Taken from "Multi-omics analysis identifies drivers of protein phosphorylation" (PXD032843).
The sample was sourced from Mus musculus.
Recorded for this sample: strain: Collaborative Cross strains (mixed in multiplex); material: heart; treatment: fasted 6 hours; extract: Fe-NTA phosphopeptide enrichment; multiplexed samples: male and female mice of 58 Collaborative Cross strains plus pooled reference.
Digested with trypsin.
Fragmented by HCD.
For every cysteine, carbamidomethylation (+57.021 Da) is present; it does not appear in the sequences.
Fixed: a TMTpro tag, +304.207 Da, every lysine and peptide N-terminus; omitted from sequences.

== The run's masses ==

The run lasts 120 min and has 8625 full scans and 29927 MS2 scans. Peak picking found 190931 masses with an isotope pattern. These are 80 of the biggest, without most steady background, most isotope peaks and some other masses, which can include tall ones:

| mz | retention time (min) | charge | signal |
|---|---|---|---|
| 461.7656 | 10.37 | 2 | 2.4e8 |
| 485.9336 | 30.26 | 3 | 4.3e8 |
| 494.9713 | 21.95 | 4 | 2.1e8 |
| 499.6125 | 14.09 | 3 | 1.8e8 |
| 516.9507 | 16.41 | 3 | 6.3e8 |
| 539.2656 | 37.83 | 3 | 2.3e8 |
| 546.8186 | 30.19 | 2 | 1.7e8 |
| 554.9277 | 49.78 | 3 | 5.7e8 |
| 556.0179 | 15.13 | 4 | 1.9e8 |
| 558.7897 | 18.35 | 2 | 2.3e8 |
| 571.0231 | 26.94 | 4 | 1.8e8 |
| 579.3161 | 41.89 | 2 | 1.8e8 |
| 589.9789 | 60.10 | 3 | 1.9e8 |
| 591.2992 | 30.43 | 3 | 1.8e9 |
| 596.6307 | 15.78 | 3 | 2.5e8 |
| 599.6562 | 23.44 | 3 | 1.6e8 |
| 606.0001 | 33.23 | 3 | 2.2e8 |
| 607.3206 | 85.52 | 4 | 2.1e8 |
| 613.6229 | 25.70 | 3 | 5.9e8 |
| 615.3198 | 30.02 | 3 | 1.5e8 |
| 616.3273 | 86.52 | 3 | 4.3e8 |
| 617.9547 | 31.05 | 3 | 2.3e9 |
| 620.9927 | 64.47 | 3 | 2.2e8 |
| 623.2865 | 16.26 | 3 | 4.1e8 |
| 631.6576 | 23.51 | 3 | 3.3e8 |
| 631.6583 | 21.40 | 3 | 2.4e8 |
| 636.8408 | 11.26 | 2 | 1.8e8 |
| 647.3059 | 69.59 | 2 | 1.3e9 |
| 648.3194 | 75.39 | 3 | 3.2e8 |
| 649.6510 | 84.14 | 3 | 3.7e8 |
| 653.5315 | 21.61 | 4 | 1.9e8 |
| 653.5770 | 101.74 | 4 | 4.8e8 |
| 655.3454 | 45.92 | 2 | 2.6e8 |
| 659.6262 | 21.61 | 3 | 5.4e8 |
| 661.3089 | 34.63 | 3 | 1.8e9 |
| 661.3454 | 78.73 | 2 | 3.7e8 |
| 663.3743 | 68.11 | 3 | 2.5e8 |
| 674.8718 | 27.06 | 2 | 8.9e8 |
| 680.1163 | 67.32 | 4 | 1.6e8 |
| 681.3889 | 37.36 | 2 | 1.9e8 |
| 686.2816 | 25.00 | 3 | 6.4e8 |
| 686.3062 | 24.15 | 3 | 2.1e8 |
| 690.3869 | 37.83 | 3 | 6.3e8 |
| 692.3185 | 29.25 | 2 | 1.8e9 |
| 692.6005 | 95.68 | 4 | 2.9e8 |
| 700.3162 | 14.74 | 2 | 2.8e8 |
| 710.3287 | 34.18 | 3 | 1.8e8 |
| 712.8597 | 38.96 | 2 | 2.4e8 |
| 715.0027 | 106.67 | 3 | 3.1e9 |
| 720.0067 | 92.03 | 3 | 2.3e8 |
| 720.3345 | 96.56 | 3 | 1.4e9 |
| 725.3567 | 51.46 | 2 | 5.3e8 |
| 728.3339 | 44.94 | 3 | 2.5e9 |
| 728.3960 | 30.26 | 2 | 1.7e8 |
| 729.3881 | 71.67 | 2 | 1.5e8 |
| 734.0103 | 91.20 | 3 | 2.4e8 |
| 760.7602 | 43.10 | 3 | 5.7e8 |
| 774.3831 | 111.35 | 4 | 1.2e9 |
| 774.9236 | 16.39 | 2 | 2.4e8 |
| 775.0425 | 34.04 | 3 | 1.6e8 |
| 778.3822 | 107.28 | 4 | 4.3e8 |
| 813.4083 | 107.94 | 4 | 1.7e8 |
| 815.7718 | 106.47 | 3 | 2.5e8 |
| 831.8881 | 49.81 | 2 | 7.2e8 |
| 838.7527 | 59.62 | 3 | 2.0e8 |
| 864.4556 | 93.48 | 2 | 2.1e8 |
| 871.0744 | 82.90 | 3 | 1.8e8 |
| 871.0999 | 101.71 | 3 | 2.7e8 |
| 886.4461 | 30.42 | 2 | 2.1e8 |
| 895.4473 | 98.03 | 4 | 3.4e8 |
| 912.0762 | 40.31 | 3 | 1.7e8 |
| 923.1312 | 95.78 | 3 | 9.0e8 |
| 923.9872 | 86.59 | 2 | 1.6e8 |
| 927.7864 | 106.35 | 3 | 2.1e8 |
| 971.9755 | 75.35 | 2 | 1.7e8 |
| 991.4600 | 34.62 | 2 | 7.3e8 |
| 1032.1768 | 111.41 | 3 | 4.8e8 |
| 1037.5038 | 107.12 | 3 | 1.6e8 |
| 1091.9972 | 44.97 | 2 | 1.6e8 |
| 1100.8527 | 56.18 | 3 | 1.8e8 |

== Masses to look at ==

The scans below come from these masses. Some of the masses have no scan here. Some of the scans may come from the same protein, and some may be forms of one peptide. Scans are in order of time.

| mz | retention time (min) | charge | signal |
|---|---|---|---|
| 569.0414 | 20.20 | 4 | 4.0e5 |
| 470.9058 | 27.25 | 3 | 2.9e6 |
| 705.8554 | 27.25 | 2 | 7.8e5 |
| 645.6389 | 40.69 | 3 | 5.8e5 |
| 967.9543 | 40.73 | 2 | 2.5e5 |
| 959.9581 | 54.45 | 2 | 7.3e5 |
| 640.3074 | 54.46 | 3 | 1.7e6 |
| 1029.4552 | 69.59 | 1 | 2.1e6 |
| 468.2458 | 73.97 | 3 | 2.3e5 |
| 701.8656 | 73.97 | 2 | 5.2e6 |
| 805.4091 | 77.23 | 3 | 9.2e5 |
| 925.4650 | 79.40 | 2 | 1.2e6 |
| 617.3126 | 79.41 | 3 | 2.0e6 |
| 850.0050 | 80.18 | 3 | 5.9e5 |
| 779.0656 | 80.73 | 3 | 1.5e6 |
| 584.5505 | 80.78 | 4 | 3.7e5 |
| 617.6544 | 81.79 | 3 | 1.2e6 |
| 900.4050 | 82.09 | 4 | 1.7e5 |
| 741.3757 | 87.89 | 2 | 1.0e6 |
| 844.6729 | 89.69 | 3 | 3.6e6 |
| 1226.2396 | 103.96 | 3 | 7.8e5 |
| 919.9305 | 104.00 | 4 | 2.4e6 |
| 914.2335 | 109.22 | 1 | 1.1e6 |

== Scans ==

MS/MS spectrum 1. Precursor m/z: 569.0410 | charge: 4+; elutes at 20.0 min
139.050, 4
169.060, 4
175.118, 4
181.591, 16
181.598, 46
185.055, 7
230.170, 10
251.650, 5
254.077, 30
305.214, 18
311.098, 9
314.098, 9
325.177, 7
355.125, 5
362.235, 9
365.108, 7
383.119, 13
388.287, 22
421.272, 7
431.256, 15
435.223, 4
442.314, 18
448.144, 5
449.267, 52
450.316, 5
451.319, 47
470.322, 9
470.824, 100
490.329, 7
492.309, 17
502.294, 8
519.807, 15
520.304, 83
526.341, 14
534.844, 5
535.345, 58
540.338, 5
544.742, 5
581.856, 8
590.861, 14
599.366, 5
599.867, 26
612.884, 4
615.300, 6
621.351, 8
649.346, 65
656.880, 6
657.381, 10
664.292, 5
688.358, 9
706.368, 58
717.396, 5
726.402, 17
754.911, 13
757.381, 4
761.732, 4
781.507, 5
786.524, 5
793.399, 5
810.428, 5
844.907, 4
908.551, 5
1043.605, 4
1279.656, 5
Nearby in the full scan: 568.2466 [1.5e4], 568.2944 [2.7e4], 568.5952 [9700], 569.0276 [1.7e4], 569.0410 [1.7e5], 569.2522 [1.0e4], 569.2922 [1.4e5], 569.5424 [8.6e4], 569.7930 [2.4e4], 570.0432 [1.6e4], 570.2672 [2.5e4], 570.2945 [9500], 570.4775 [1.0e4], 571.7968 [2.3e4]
Peaks accounted for: none
Call: no confident match

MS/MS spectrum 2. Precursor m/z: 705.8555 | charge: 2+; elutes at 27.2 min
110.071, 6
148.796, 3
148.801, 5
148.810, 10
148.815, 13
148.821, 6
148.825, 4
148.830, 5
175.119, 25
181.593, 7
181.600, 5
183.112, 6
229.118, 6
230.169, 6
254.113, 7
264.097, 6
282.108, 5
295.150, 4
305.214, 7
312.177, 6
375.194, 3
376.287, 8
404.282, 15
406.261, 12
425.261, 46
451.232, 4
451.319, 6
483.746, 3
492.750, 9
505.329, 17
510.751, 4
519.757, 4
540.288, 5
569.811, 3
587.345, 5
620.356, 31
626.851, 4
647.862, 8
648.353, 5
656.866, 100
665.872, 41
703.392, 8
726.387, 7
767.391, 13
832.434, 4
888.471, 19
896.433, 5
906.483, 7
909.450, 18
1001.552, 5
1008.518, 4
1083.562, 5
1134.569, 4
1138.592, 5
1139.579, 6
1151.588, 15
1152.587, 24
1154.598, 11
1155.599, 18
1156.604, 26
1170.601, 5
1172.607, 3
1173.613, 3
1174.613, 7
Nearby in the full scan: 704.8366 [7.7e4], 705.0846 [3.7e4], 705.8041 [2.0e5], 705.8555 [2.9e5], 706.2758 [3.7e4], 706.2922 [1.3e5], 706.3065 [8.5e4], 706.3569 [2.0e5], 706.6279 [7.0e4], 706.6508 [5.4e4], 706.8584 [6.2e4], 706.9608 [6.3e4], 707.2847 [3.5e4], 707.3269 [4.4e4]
Peaks accounted for: 110.07 is immonium H, 175.12 is y1, 295.15 is y2-17, 305.21 is tag ion, 312.18 is y2, 376.29 is a1, 404.28 is b1, 425.26 is y3, 540.29 is y4, 569.81 is b9-98^2+, 587.35 is b4-98, 656.87 is p-98^2+, 726.39 is y6, 888.47 is b7-98, 909.45 is y9-98, 1001.55 is b8-98
Call: VGGS[Phospho]SVDLHR (prob. 0.98)

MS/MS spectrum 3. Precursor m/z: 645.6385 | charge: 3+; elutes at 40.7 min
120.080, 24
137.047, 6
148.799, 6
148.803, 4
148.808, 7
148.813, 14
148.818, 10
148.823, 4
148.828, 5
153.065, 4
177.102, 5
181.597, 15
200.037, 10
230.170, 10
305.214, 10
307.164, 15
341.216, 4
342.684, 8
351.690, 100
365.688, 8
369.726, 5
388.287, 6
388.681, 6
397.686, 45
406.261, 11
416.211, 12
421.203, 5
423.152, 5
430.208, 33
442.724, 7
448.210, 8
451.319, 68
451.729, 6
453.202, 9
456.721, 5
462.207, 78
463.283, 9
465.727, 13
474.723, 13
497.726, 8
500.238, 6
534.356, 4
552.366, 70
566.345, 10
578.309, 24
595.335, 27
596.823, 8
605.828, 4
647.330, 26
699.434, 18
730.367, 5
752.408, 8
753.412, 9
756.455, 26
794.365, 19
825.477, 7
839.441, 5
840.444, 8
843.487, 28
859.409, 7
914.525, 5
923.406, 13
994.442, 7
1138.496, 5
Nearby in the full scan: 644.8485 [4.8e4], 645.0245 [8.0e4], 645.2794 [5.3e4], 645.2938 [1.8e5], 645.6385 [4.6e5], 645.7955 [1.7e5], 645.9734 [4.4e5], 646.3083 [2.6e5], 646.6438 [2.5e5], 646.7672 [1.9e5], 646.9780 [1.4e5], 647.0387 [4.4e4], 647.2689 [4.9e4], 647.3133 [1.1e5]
Peaks accounted for: 120.08 is immonium F, 305.21 is tag ion, 341.22 is y3-18^2+, 369.73 is y4-18^2+, 406.26 is b1, 451.32 is y1, 453.20 is y9^3+, 463.28 is b2, 534.36 is y2-18, 552.37 is y2, 578.31 is b3, 647.33 is b4-98, 699.43 is y3, 756.46 is y4, 794.37 is b5-98, 825.48 is y5-18, 843.49 is y5, 914.53 is y6, 923.41 is b6-98, 994.44 is b7-98, 1138.50 is b9-98
Call: TGDS[Phospho]M[Oxidation]EASGFTK (prob. 0.99)

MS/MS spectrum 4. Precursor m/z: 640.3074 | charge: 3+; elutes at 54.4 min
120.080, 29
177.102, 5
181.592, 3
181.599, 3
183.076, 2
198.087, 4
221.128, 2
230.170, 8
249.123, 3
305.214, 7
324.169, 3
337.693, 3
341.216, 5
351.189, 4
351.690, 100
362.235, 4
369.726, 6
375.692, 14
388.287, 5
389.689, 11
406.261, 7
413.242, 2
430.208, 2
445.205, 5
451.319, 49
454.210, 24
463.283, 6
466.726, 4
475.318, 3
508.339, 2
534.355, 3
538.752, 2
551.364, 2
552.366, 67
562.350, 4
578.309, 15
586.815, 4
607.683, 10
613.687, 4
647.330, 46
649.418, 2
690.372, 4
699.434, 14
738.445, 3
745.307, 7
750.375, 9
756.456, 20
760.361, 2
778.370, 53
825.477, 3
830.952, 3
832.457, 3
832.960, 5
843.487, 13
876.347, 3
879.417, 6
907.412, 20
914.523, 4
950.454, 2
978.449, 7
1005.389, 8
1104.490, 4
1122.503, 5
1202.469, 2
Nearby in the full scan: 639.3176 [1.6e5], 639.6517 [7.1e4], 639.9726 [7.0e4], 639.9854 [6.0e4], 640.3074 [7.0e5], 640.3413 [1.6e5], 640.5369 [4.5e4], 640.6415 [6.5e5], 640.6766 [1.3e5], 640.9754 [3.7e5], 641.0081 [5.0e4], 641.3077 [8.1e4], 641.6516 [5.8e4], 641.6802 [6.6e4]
Relative to scan 3, the neutral mass is about 15.99 Da lighter. Shared peaks include scan 3's b2, b3, y1, y2, y3, y4, y5 and y6.
Peaks accounted for: 120.08 is immonium F, 221.13 is int FT-28, 249.12 is int FT, 305.21 is tag ion, 341.22 is y3-18^2+, 369.73 is y4-18^2+, 406.26 is b1, 413.24 is y5-18^2+, 451.32 is y1, 463.28 is b2, 534.36 is y2-18, 552.37 is y2, 578.31 is b3, 647.33 is b4-98, 699.43 is y3, 738.45 is y4-18, 745.31 is b4, 756.46 is y4, 778.37 is b5-98, 825.48 is y5-18, 843.49 is y5, 876.35 is b5, 907.41 is b6-98, 914.52 is y6, 978.45 is b7-98, 1005.39 is b6, 1122.50 is b9-98, 1202.47 is b9-18
Call: TGDS[Phospho]MEASGFTK (prob. 0.99)

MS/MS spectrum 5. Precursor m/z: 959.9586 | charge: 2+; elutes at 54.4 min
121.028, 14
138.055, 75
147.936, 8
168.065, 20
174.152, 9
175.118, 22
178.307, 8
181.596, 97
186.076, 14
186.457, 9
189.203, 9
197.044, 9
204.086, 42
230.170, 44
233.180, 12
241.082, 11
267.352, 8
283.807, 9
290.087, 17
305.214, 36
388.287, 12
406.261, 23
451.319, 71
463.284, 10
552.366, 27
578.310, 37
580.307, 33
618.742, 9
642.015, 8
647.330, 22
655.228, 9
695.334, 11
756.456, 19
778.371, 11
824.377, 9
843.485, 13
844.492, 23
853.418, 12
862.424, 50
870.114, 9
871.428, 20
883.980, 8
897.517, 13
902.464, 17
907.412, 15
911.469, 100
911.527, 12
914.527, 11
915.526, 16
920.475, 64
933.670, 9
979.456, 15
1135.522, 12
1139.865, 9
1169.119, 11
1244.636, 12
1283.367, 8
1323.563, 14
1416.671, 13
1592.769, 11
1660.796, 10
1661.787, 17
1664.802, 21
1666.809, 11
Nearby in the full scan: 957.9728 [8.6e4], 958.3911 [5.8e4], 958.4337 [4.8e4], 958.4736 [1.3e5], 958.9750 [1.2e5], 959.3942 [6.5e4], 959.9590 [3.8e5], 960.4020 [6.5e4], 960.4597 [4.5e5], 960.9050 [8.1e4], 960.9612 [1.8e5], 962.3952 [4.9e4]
The same neutral mass as scan 4, in a different charge state and at about the same time. Shared peaks include scan 4's b1, b2, b3, y1, y2, y4, y5 and y6.
Peaks accounted for: 305.21 is tag ion, 406.26 is b1, 451.32 is y1, 463.28 is b2, 552.37 is y2, 578.31 is b3, 647.33 is b4-98, 756.46 is y4, 778.37 is b5-98, 843.49 is y5, 907.41 is b6-98, 914.53 is y6
Call: TGDS[Phospho]MEASGFTK (prob. 0.99)

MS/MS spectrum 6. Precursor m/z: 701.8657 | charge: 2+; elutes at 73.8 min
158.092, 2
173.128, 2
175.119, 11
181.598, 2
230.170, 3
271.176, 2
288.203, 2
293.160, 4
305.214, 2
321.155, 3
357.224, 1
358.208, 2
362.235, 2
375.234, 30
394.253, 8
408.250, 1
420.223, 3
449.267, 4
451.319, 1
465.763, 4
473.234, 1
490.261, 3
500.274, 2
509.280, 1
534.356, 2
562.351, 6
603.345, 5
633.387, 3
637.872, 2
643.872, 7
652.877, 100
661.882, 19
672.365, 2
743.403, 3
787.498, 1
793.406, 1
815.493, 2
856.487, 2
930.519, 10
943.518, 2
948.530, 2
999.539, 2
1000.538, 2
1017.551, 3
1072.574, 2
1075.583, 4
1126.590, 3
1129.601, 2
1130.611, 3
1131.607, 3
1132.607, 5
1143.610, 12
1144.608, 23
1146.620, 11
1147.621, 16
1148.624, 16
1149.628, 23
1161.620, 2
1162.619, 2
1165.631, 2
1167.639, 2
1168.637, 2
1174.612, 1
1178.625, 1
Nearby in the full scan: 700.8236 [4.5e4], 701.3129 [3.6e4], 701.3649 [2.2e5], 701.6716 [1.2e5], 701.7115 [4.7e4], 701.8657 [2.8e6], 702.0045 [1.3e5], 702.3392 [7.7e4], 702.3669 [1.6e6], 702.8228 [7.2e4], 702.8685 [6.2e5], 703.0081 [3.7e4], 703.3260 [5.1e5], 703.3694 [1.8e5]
Peaks accounted for: 158.09 is y1-17, 175.12 is y1, 271.18 is y2-17, 288.20 is y2, 305.21 is tag ion, 357.22 is y3-18, 358.21 is y3-17, 362.24 is b1, 375.23 is y3, 449.27 is b2, 473.23 is y4-17, 490.26 is y4, 534.36 is a3, 562.35 is b3, 603.35 is y5, 633.39 is b4, 652.88 is p-98^2+, 672.37 is y6-98, 743.40 is y7-98, 815.49 is b6-98, 856.49 is y8-98, 930.52 is b7-98, 943.52 is y9-98, 1017.55 is b8-98
Call: GSLAS[Phospho]LDSLR (prob. 0.99)

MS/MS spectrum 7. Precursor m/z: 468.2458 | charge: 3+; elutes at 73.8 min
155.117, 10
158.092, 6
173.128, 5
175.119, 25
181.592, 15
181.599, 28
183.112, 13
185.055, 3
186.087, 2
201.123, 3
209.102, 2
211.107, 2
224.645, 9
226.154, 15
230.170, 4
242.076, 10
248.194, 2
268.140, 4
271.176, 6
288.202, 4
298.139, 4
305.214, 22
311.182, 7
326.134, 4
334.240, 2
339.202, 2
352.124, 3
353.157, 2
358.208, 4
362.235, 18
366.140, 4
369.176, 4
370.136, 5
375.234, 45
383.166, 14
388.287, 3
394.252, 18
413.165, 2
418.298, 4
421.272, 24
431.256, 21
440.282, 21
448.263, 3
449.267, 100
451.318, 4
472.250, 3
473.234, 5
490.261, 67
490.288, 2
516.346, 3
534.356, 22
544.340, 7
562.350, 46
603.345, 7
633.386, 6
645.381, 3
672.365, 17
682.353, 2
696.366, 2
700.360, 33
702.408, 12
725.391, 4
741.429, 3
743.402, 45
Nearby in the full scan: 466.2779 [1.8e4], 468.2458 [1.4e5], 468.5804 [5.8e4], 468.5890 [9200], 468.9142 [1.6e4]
The same neutral mass as scan 6, in a different charge state and at about the same time. Shared peaks include scan 6's b2, b3, b4, y1, y2, y3, y4 and y5.
Peaks accounted for: 158.09 is y1-17, 173.13 is int SL-28, 175.12 is y1, 183.11 is int SL-18, 201.12 is int SL, 271.18 is y2-17, 288.20 is y2, 305.21 is tag ion, 334.24 is a1, 352.12 is int LAS[Phospho], 358.21 is y3-17, 362.24 is b1, 375.23 is y3, 421.27 is a2, 431.26 is b2-18, 449.27 is b2, 472.25 is y4-18, 473.23 is y4-17, 490.26 is y4, 534.36 is a3, 544.34 is b3-18, 562.35 is b3, 603.35 is y5, 633.39 is b4, 672.37 is y6-98, 702.41 is b5-98, 743.40 is y7-98
Call: GSLAS[Phospho]LDSLR (prob. 0.99)

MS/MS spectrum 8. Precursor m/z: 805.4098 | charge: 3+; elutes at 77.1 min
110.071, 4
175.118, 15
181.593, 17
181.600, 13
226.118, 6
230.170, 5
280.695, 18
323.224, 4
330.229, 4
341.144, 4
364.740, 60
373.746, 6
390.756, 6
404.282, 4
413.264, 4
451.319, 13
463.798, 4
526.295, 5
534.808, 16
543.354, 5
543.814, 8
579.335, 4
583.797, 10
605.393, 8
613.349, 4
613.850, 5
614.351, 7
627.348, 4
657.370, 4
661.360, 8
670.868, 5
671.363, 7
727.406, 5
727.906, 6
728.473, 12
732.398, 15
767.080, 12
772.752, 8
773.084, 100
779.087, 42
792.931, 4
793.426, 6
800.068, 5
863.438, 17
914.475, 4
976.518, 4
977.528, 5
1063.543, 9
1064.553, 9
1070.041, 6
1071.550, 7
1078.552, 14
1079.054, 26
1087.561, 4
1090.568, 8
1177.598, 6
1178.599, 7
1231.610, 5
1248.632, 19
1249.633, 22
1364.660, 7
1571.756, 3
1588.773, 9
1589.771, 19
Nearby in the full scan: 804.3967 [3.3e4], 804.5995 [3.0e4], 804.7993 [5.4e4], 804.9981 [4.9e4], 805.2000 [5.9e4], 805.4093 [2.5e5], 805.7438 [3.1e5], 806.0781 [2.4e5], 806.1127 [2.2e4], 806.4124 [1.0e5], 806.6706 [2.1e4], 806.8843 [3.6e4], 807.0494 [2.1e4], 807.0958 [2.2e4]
Peaks accounted for: 175.12 is y1, 226.12 is int PQ, 280.70 is b2^2+, 330.23 is b3^2+, 341.14 is int PQD, 364.74 is b4-98^2+, 404.28 is b1, 413.26 is b5-98^2+, 534.81 is b7-98^2+, 543.35 is b2-17, 583.80 is b7^2+, 627.35 is b9-98^2+, 661.36 is y6, 670.87 is b10-98^2+, 727.41 is b11-98^2+, 727.91 is b11-98^2+ M+1, 728.47 is b4-98, 732.40 is y7, 772.75 is p-98^3+, 792.93 is b12-98^2+, 793.43 is b12-98^2+ M+1, 863.44 is y8, 976.52 is y9, 1177.60 is y11, 1178.60 is y11 M+1, 1231.61 is y12-17, 1248.63 is y12, 1249.63 is y12 M+1, 1571.76 is y15-17, 1588.77 is y15
Call: VRVS[Phospho]PQDANSLMANGTLTR (prob. 0.99)

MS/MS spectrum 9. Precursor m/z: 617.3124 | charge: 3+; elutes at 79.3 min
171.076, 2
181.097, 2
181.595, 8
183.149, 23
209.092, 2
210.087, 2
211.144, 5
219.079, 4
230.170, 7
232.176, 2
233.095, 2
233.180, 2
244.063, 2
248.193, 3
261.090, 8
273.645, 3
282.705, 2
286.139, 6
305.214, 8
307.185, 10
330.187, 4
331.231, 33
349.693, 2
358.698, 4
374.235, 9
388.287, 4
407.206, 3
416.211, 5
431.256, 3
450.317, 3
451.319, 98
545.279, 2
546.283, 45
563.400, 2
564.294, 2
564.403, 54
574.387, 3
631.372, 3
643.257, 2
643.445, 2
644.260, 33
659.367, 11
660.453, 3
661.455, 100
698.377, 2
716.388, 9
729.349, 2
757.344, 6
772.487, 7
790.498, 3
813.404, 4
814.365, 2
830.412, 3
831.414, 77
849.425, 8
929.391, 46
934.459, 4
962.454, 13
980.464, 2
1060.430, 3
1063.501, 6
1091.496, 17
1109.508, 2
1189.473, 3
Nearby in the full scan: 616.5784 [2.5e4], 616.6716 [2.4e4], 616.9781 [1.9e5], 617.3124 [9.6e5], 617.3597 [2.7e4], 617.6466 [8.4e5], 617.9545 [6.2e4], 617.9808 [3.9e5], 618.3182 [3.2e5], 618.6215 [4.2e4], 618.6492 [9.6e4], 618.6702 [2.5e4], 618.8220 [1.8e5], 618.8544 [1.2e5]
Peaks accounted for: 183.15 is int PL-28, 211.14 is int PL, 233.10 is int ME-28, 261.09 is int ME, 282.71 is y2^2+, 286.14 is int GDL, 305.21 is tag ion, 331.23 is y3^2+, 431.26 is b2-98, 451.32 is y1, 546.28 is b3-98, 564.40 is y2, 643.45 is y3-18, 644.26 is b3, 659.37 is b4-98, 661.46 is y3, 716.39 is b5-98, 729.35 is a4, 757.34 is b4, 772.49 is y4-18, 790.50 is y4, 814.37 is b5, 831.41 is b6-98, 929.39 is b6, 962.45 is b7-98, 1060.43 is b7, 1091.50 is b8-98, 1189.47 is b8
Call: S[Phospho]GDLGDMEPLK (prob. 0.99)

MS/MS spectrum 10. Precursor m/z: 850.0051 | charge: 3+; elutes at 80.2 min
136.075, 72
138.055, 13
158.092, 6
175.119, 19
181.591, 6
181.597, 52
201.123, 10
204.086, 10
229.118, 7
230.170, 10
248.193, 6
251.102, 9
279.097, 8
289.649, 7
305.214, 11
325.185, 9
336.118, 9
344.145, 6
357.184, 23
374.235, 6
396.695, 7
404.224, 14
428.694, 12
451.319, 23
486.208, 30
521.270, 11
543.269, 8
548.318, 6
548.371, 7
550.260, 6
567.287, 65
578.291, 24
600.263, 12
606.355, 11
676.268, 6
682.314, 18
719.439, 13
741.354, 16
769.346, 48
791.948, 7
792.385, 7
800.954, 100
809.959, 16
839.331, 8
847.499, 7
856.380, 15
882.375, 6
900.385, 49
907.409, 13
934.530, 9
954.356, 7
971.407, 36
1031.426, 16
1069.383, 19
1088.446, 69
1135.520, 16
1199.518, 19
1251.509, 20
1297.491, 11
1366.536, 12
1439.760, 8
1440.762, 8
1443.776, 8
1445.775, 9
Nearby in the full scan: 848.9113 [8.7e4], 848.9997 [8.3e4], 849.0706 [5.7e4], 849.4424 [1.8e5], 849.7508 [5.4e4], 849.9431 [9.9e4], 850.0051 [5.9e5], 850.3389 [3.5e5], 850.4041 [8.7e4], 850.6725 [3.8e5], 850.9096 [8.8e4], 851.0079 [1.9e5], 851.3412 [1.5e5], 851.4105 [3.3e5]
Peaks accounted for: 136.08 is immonium Y, 158.09 is y1-17, 175.12 is y1, 201.12 is int DL-28, 229.12 is int DL, 251.10 is int YD-28, 279.10 is int YD, 305.21 is tag ion, 336.12 is int GYD, 344.15 is int DDL, 404.22 is y4, 521.27 is b2-98, 550.26 is y5-17, 567.29 is y5, 578.29 is b3-98, 676.27 is b3, 682.31 is y6, 741.35 is b4-98, 769.35 is y7, 839.33 is b4, 856.38 is b5-98, 882.38 is y8-18, 900.39 is y8, 954.36 is b5, 971.41 is b6-98, 1031.43 is y9, 1069.38 is b6, 1088.45 is y10, 1199.52 is b8-98, 1251.51 is y11, 1297.49 is b8, 1366.54 is y12
Call: S[Phospho]M[Oxidation]GYDDLDYGMMSDYGTAR (prob. 0.99)

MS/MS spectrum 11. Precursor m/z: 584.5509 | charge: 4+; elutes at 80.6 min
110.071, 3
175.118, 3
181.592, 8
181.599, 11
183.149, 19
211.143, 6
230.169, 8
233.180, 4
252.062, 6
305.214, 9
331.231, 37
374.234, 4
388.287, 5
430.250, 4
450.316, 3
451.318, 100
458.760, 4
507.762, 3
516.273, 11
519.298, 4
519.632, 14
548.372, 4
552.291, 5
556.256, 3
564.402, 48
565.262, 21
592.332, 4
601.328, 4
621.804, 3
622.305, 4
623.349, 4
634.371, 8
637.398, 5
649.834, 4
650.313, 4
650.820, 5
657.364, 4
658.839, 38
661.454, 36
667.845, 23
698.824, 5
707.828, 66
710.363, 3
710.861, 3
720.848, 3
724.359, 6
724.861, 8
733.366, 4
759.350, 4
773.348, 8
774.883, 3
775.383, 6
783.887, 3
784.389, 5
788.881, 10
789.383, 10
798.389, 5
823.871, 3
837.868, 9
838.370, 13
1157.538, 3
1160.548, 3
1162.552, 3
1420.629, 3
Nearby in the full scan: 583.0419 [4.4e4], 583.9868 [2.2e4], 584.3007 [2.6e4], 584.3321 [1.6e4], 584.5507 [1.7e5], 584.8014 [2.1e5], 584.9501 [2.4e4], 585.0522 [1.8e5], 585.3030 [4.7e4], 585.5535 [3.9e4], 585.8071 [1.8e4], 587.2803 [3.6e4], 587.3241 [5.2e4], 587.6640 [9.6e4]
Compared with scan 9, the neutral mass is about 485.26 Da heavier. Recurring here: that scan's y1, y2, y3 and y3^2+.
Peaks accounted for: 183.15 is int PL-28, 211.14 is int PL, 305.21 is tag ion, 331.23 is y3^2+, 430.25 is b5-98^2+, 451.32 is y1, 458.76 is b6-98^2+, 516.27 is b7-98^2+, 556.26 is b7-18^2+, 564.40 is y2, 565.26 is b7^2+, 601.33 is b9-98^2+, 621.80 is b8^2+, 622.31 is b8^2+ M+1, 634.37 is b3, 650.31 is b9^2+, 650.82 is b9^2+ M+1, 658.84 is b10-98^2+, 661.45 is y3, 698.82 is b10-18^2+, 707.83 is b10^2+, 724.36 is b11-98^2+, 724.86 is b11-98^2+ M+1, 773.35 is b11^2+, 788.88 is b12-98^2+, 789.38 is b12-98^2+ M+1, 837.87 is b12^2+, 838.37 is b12^2+ M+1
Call: TLDRS[Phospho]GDLGDMEPLK (prob. 0.85) or T[Phospho]LDRSGDLGDMEPLK (prob. 0.15)
These differ only in where the modification sits.

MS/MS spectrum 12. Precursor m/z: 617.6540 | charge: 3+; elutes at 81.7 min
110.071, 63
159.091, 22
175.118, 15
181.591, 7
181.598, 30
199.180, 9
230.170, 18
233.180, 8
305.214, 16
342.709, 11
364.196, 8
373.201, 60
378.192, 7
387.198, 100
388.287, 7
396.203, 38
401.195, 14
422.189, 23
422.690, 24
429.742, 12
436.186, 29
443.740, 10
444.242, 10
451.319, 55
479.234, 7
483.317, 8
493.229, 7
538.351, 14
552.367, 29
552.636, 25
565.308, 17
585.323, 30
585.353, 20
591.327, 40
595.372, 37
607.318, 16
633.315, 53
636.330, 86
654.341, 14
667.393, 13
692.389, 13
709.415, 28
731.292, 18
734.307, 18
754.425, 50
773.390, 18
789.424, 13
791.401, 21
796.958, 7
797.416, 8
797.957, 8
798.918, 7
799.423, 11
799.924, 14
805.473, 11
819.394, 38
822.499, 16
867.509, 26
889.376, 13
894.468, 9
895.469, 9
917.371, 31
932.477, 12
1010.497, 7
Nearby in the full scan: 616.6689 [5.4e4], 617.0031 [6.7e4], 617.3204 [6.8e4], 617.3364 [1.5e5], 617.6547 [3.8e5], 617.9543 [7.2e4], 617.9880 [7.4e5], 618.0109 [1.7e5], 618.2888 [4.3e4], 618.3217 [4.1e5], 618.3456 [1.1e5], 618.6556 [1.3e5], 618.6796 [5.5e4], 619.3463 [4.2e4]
Peaks accounted for: 110.07 is immonium H, 305.21 is tag ion, 387.20 is b4-98^2+, 436.19 is b4^2+, 443.74 is b5-98^2+, 444.24 is b5-98^2+ M+1, 451.32 is y1, 552.37 is y2, 636.33 is b3-98, 667.39 is y3, 734.31 is b3, 754.43 is y4, 773.39 is b4-98, 867.51 is y5
Call: S[Phospho]FDHLISDTK (prob. 0.95)

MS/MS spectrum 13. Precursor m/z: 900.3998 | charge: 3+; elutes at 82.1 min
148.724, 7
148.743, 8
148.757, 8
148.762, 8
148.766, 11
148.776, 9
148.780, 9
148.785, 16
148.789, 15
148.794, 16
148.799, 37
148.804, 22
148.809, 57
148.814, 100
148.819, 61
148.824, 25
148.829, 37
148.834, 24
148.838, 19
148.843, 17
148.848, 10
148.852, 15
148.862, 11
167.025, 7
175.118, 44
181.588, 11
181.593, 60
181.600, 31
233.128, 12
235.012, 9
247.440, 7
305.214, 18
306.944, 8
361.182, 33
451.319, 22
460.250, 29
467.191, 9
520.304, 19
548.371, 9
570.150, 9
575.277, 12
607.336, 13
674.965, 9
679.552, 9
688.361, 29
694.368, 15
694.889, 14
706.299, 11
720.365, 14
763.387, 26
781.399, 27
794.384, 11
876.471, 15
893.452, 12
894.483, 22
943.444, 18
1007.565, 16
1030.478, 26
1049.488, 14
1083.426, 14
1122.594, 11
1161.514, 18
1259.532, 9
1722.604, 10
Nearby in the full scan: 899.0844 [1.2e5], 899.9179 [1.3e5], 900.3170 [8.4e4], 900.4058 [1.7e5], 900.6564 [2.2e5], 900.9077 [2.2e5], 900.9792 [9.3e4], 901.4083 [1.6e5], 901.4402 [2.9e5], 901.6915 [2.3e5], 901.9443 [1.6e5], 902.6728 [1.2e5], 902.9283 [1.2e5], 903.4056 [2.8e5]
Peaks accounted for: 175.12 is y1, 305.21 is tag ion, 361.18 is y3, 460.25 is y4, 520.30 is b2, 575.28 is y5, 607.34 is b3, 688.36 is y6, 694.37 is b4, 763.39 is b5-18, 781.40 is b5, 876.47 is b6-18, 894.48 is b6, 943.44 is y9-98, 1007.57 is b7, 1030.48 is y10-98, 1122.59 is b8, 1161.51 is y11-98
Call: SQSSSLLDM[Oxidation]GNMSAS[Phospho]DLDVADR (prob. 0.95)

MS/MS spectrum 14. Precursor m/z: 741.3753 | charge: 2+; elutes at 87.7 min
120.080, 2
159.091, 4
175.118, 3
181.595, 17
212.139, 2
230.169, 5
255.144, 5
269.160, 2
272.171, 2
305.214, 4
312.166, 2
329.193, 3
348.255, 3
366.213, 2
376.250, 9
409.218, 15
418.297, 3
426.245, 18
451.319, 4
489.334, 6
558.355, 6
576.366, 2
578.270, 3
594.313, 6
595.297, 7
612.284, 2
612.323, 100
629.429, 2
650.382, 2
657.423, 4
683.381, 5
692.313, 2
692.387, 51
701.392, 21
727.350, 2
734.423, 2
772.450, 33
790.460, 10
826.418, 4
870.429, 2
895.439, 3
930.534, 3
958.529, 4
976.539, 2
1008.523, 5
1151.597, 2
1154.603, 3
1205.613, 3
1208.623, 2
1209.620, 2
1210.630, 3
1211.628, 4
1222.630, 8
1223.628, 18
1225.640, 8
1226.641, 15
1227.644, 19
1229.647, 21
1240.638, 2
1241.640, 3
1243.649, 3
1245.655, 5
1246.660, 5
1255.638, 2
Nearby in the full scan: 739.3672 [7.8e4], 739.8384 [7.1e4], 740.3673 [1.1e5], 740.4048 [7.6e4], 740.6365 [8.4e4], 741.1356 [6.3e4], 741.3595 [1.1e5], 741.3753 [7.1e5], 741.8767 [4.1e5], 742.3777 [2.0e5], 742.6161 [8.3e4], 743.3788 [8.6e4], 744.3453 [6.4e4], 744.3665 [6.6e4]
Peaks accounted for: 159.09 is immonium W, 175.12 is y1, 255.14 is y2-17, 272.17 is y2, 305.21 is tag ion, 312.17 is y3-17, 329.19 is y3, 348.26 is a1, 376.25 is b1, 409.22 is y4-17, 426.25 is y4, 489.33 is b2, 558.36 is b3-98, 595.30 is y5-17, 612.32 is y5, 657.42 is b4-98, 692.39 is p-98^2+, 727.35 is y6, 772.45 is b5-98, 826.42 is y7, 870.43 is b5, 895.44 is y8-98, 958.53 is b6-98, 1008.52 is y9-98
Call: ALS[Phospho]VDWPGPR (prob. 0.99)

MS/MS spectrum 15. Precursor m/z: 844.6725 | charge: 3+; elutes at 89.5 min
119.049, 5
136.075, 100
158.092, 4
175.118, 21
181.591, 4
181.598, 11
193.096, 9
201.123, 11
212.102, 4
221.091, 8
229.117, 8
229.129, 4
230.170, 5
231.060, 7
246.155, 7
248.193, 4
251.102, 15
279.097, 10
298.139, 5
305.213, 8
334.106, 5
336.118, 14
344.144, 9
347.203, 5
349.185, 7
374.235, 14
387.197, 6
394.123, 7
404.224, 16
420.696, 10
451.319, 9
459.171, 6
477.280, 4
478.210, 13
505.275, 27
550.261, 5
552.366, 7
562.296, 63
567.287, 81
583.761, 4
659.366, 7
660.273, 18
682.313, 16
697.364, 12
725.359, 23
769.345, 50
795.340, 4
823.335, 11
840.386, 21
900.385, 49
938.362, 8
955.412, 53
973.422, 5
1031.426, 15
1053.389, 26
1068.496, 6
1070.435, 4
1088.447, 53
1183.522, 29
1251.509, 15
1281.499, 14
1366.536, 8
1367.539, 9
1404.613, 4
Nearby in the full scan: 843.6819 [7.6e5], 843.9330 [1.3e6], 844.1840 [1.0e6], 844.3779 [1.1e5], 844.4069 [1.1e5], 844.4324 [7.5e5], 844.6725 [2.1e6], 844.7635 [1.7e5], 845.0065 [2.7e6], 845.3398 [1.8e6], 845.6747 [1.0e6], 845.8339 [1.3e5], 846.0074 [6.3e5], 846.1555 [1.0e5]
Against scan 10, the neutral mass is about 16.00 Da lighter. The peaks in common include that scan's y5, y6, y7, y8, y9, y10, y11 and y12. Shifted by that mass: scan 10's b3 to 660.27, b4 to 823.34, b5 to 938.36, b6 to 1053.39, b8 to 1281.50.
Peaks accounted for: 136.08 is immonium Y, 158.09 is y1-17, 175.12 is y1, 193.10 is int GY-28, 201.12 is int DL-28, 221.09 is int GY, 229.12 is int DL, 229.13 is y2-17, 231.06 is int DD, 246.16 is y2, 251.10 is int YD-28, 279.10 is int YD, 305.21 is tag ion, 334.11 is int MSD, 336.12 is int GYD, 344.14 is int DDL, 347.20 is y3, 387.20 is y4-17, 394.12 is int YDD, 404.22 is y4, 459.17 is int DDLD, 505.28 is b2-98, 550.26 is y5-17, 562.30 is b3-98, 567.29 is y5, 660.27 is b3, 682.31 is y6, 725.36 is b4-98, 769.35 is y7, 795.34 is a4, 823.34 is b4, 840.39 is b5-98, 900.39 is y8, 938.36 is b5, 955.41 is b6-98, 1031.43 is y9, 1053.39 is b6, 1068.50 is b7-98, 1070.44 is y10-18, 1088.45 is y10, 1183.52 is b8-98, 1251.51 is y11, 1281.50 is b8, 1366.54 is y12, 1367.54 is y12 M+1
Call: S[Phospho]MGYDDLDYGMMSDYGTAR (prob. 0.99)

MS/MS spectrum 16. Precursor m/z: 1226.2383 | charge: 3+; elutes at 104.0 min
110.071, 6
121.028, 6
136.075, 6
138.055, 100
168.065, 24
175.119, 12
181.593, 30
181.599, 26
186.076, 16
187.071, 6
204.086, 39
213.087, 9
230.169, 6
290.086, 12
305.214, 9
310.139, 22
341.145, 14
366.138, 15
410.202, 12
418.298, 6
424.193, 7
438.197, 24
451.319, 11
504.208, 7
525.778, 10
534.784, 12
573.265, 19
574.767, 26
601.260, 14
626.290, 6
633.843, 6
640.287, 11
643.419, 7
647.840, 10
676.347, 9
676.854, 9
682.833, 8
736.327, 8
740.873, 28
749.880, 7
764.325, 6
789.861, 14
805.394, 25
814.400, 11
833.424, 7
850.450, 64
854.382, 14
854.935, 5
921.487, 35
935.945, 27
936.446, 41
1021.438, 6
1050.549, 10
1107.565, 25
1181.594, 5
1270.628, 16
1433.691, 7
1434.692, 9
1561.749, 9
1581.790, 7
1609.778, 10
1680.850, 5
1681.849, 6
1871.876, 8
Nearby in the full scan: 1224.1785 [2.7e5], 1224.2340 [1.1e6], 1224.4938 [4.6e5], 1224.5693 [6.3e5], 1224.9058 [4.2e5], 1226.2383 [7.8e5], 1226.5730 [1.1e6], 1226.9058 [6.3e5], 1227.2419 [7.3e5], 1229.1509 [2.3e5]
Peaks accounted for: 110.07 is immonium H, 136.08 is immonium Y, 175.12 is y1, 187.07 is int GE, 213.09 is int PD, 305.21 is tag ion, 310.14 is int PPD, 341.15 is int PDQ, 418.30 is b1, 424.19 is y3-17, 438.20 is int PPDQ, 504.21 is int PDQY, 525.78 is b6-98^2+, 574.77 is b6^2+, 601.26 is int PPDQY, 640.29 is b7^2+, 643.42 is b3-98, 647.84 is b8-98^2+, 676.35 is b9-98^2+, 676.85 is b9-98^2+ M+1, 740.87 is b10-98^2+, 764.33 is int PPDQYY, 789.86 is b10^2+, 805.39 is b11-98^2+, 833.42 is y7-17, 850.45 is y7, 854.38 is b11^2+, 854.94 is b12-98^2+, 921.49 is y8, 935.95 is y15^2+, 936.45 is y15^2+ M+1, 1050.55 is b6-98, 1107.57 is y9, 1181.59 is b7-98, 1270.63 is y10, 1433.69 is y11, 1434.69 is y11 M+1, 1561.75 is y12, 1609.78 is b11-98
Call: LRS[Phospho]YEDMIGEEVPPDQYYWAPLAQHER (prob. 0.99)

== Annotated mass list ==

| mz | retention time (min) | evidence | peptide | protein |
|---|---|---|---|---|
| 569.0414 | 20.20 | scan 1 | unlabelled | - |
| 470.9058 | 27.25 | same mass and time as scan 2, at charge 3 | VGGS[Phospho]SVDLHR | Ctnnd1 |
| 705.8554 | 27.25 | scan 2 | VGGS[Phospho]SVDLHR | Ctnnd1 |
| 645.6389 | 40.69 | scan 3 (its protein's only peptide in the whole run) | TGDS[Phospho]M[Oxidation]EASGFTK | Emilin2 (rests on one peptide) |
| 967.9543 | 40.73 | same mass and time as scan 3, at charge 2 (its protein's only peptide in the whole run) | TGDS[Phospho]M[Oxidation]EASGFTK | Emilin2 (rests on one peptide) |
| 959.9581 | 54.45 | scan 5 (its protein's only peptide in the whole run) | TGDS[Phospho]MEASGFTK | Emilin2 (rests on one peptide) |
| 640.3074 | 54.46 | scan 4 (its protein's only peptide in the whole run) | TGDS[Phospho]MEASGFTK | Emilin2 (rests on one peptide) |
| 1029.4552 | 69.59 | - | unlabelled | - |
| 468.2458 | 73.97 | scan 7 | GSLAS[Phospho]LDSLR | Ctnnd1 |
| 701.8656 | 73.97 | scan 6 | GSLAS[Phospho]LDSLR | Ctnnd1 |
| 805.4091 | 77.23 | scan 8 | VRVS[Phospho]PQDANSLMANGTLTR | Ctnnd1 |
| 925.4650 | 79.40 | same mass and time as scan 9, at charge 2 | S[Phospho]GDLGDMEPLK | Ctnnd1 |
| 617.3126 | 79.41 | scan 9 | S[Phospho]GDLGDMEPLK | Ctnnd1 |
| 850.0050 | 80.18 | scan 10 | S[Phospho]M[Oxidation]GYDDLDYGMMSDYGTAR | Ctnnd1 |
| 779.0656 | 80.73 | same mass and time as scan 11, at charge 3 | TLDRS[Phospho]GDLGDMEPLK (site uncertain) | Ctnnd1 |
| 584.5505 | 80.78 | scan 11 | TLDRS[Phospho]GDLGDMEPLK (site uncertain) | Ctnnd1 |
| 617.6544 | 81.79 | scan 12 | S[Phospho]FDHLISDTK | Nf1 |
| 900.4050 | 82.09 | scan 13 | SQSSSLLDM[Oxidation]GNMSAS[Phospho]DLDVADR | Exoc1 |
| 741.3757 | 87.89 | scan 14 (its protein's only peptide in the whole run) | ALS[Phospho]VDWPGPR | Kifc3 (rests on one peptide) |
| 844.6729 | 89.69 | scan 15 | S[Phospho]MGYDDLDYGMMSDYGTAR | Ctnnd1 |
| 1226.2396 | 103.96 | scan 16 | LRS[Phospho]YEDMIGEEVPPDQYYWAPLAQHER | Ctnnd1 |
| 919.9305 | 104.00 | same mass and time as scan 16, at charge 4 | LRS[Phospho]YEDMIGEEVPPDQYYWAPLAQHER | Ctnnd1 |
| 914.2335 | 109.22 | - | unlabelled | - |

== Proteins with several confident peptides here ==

- Scans 2, 6, 7, 8, 9, 10, 11, 15 and 16: 7 peptides of Catenin delta-1 (Ctnnd1, P30999). These scans cover residues 44-62, 265-274, 288-306, 318-354 and 916-930 of its 938 residues.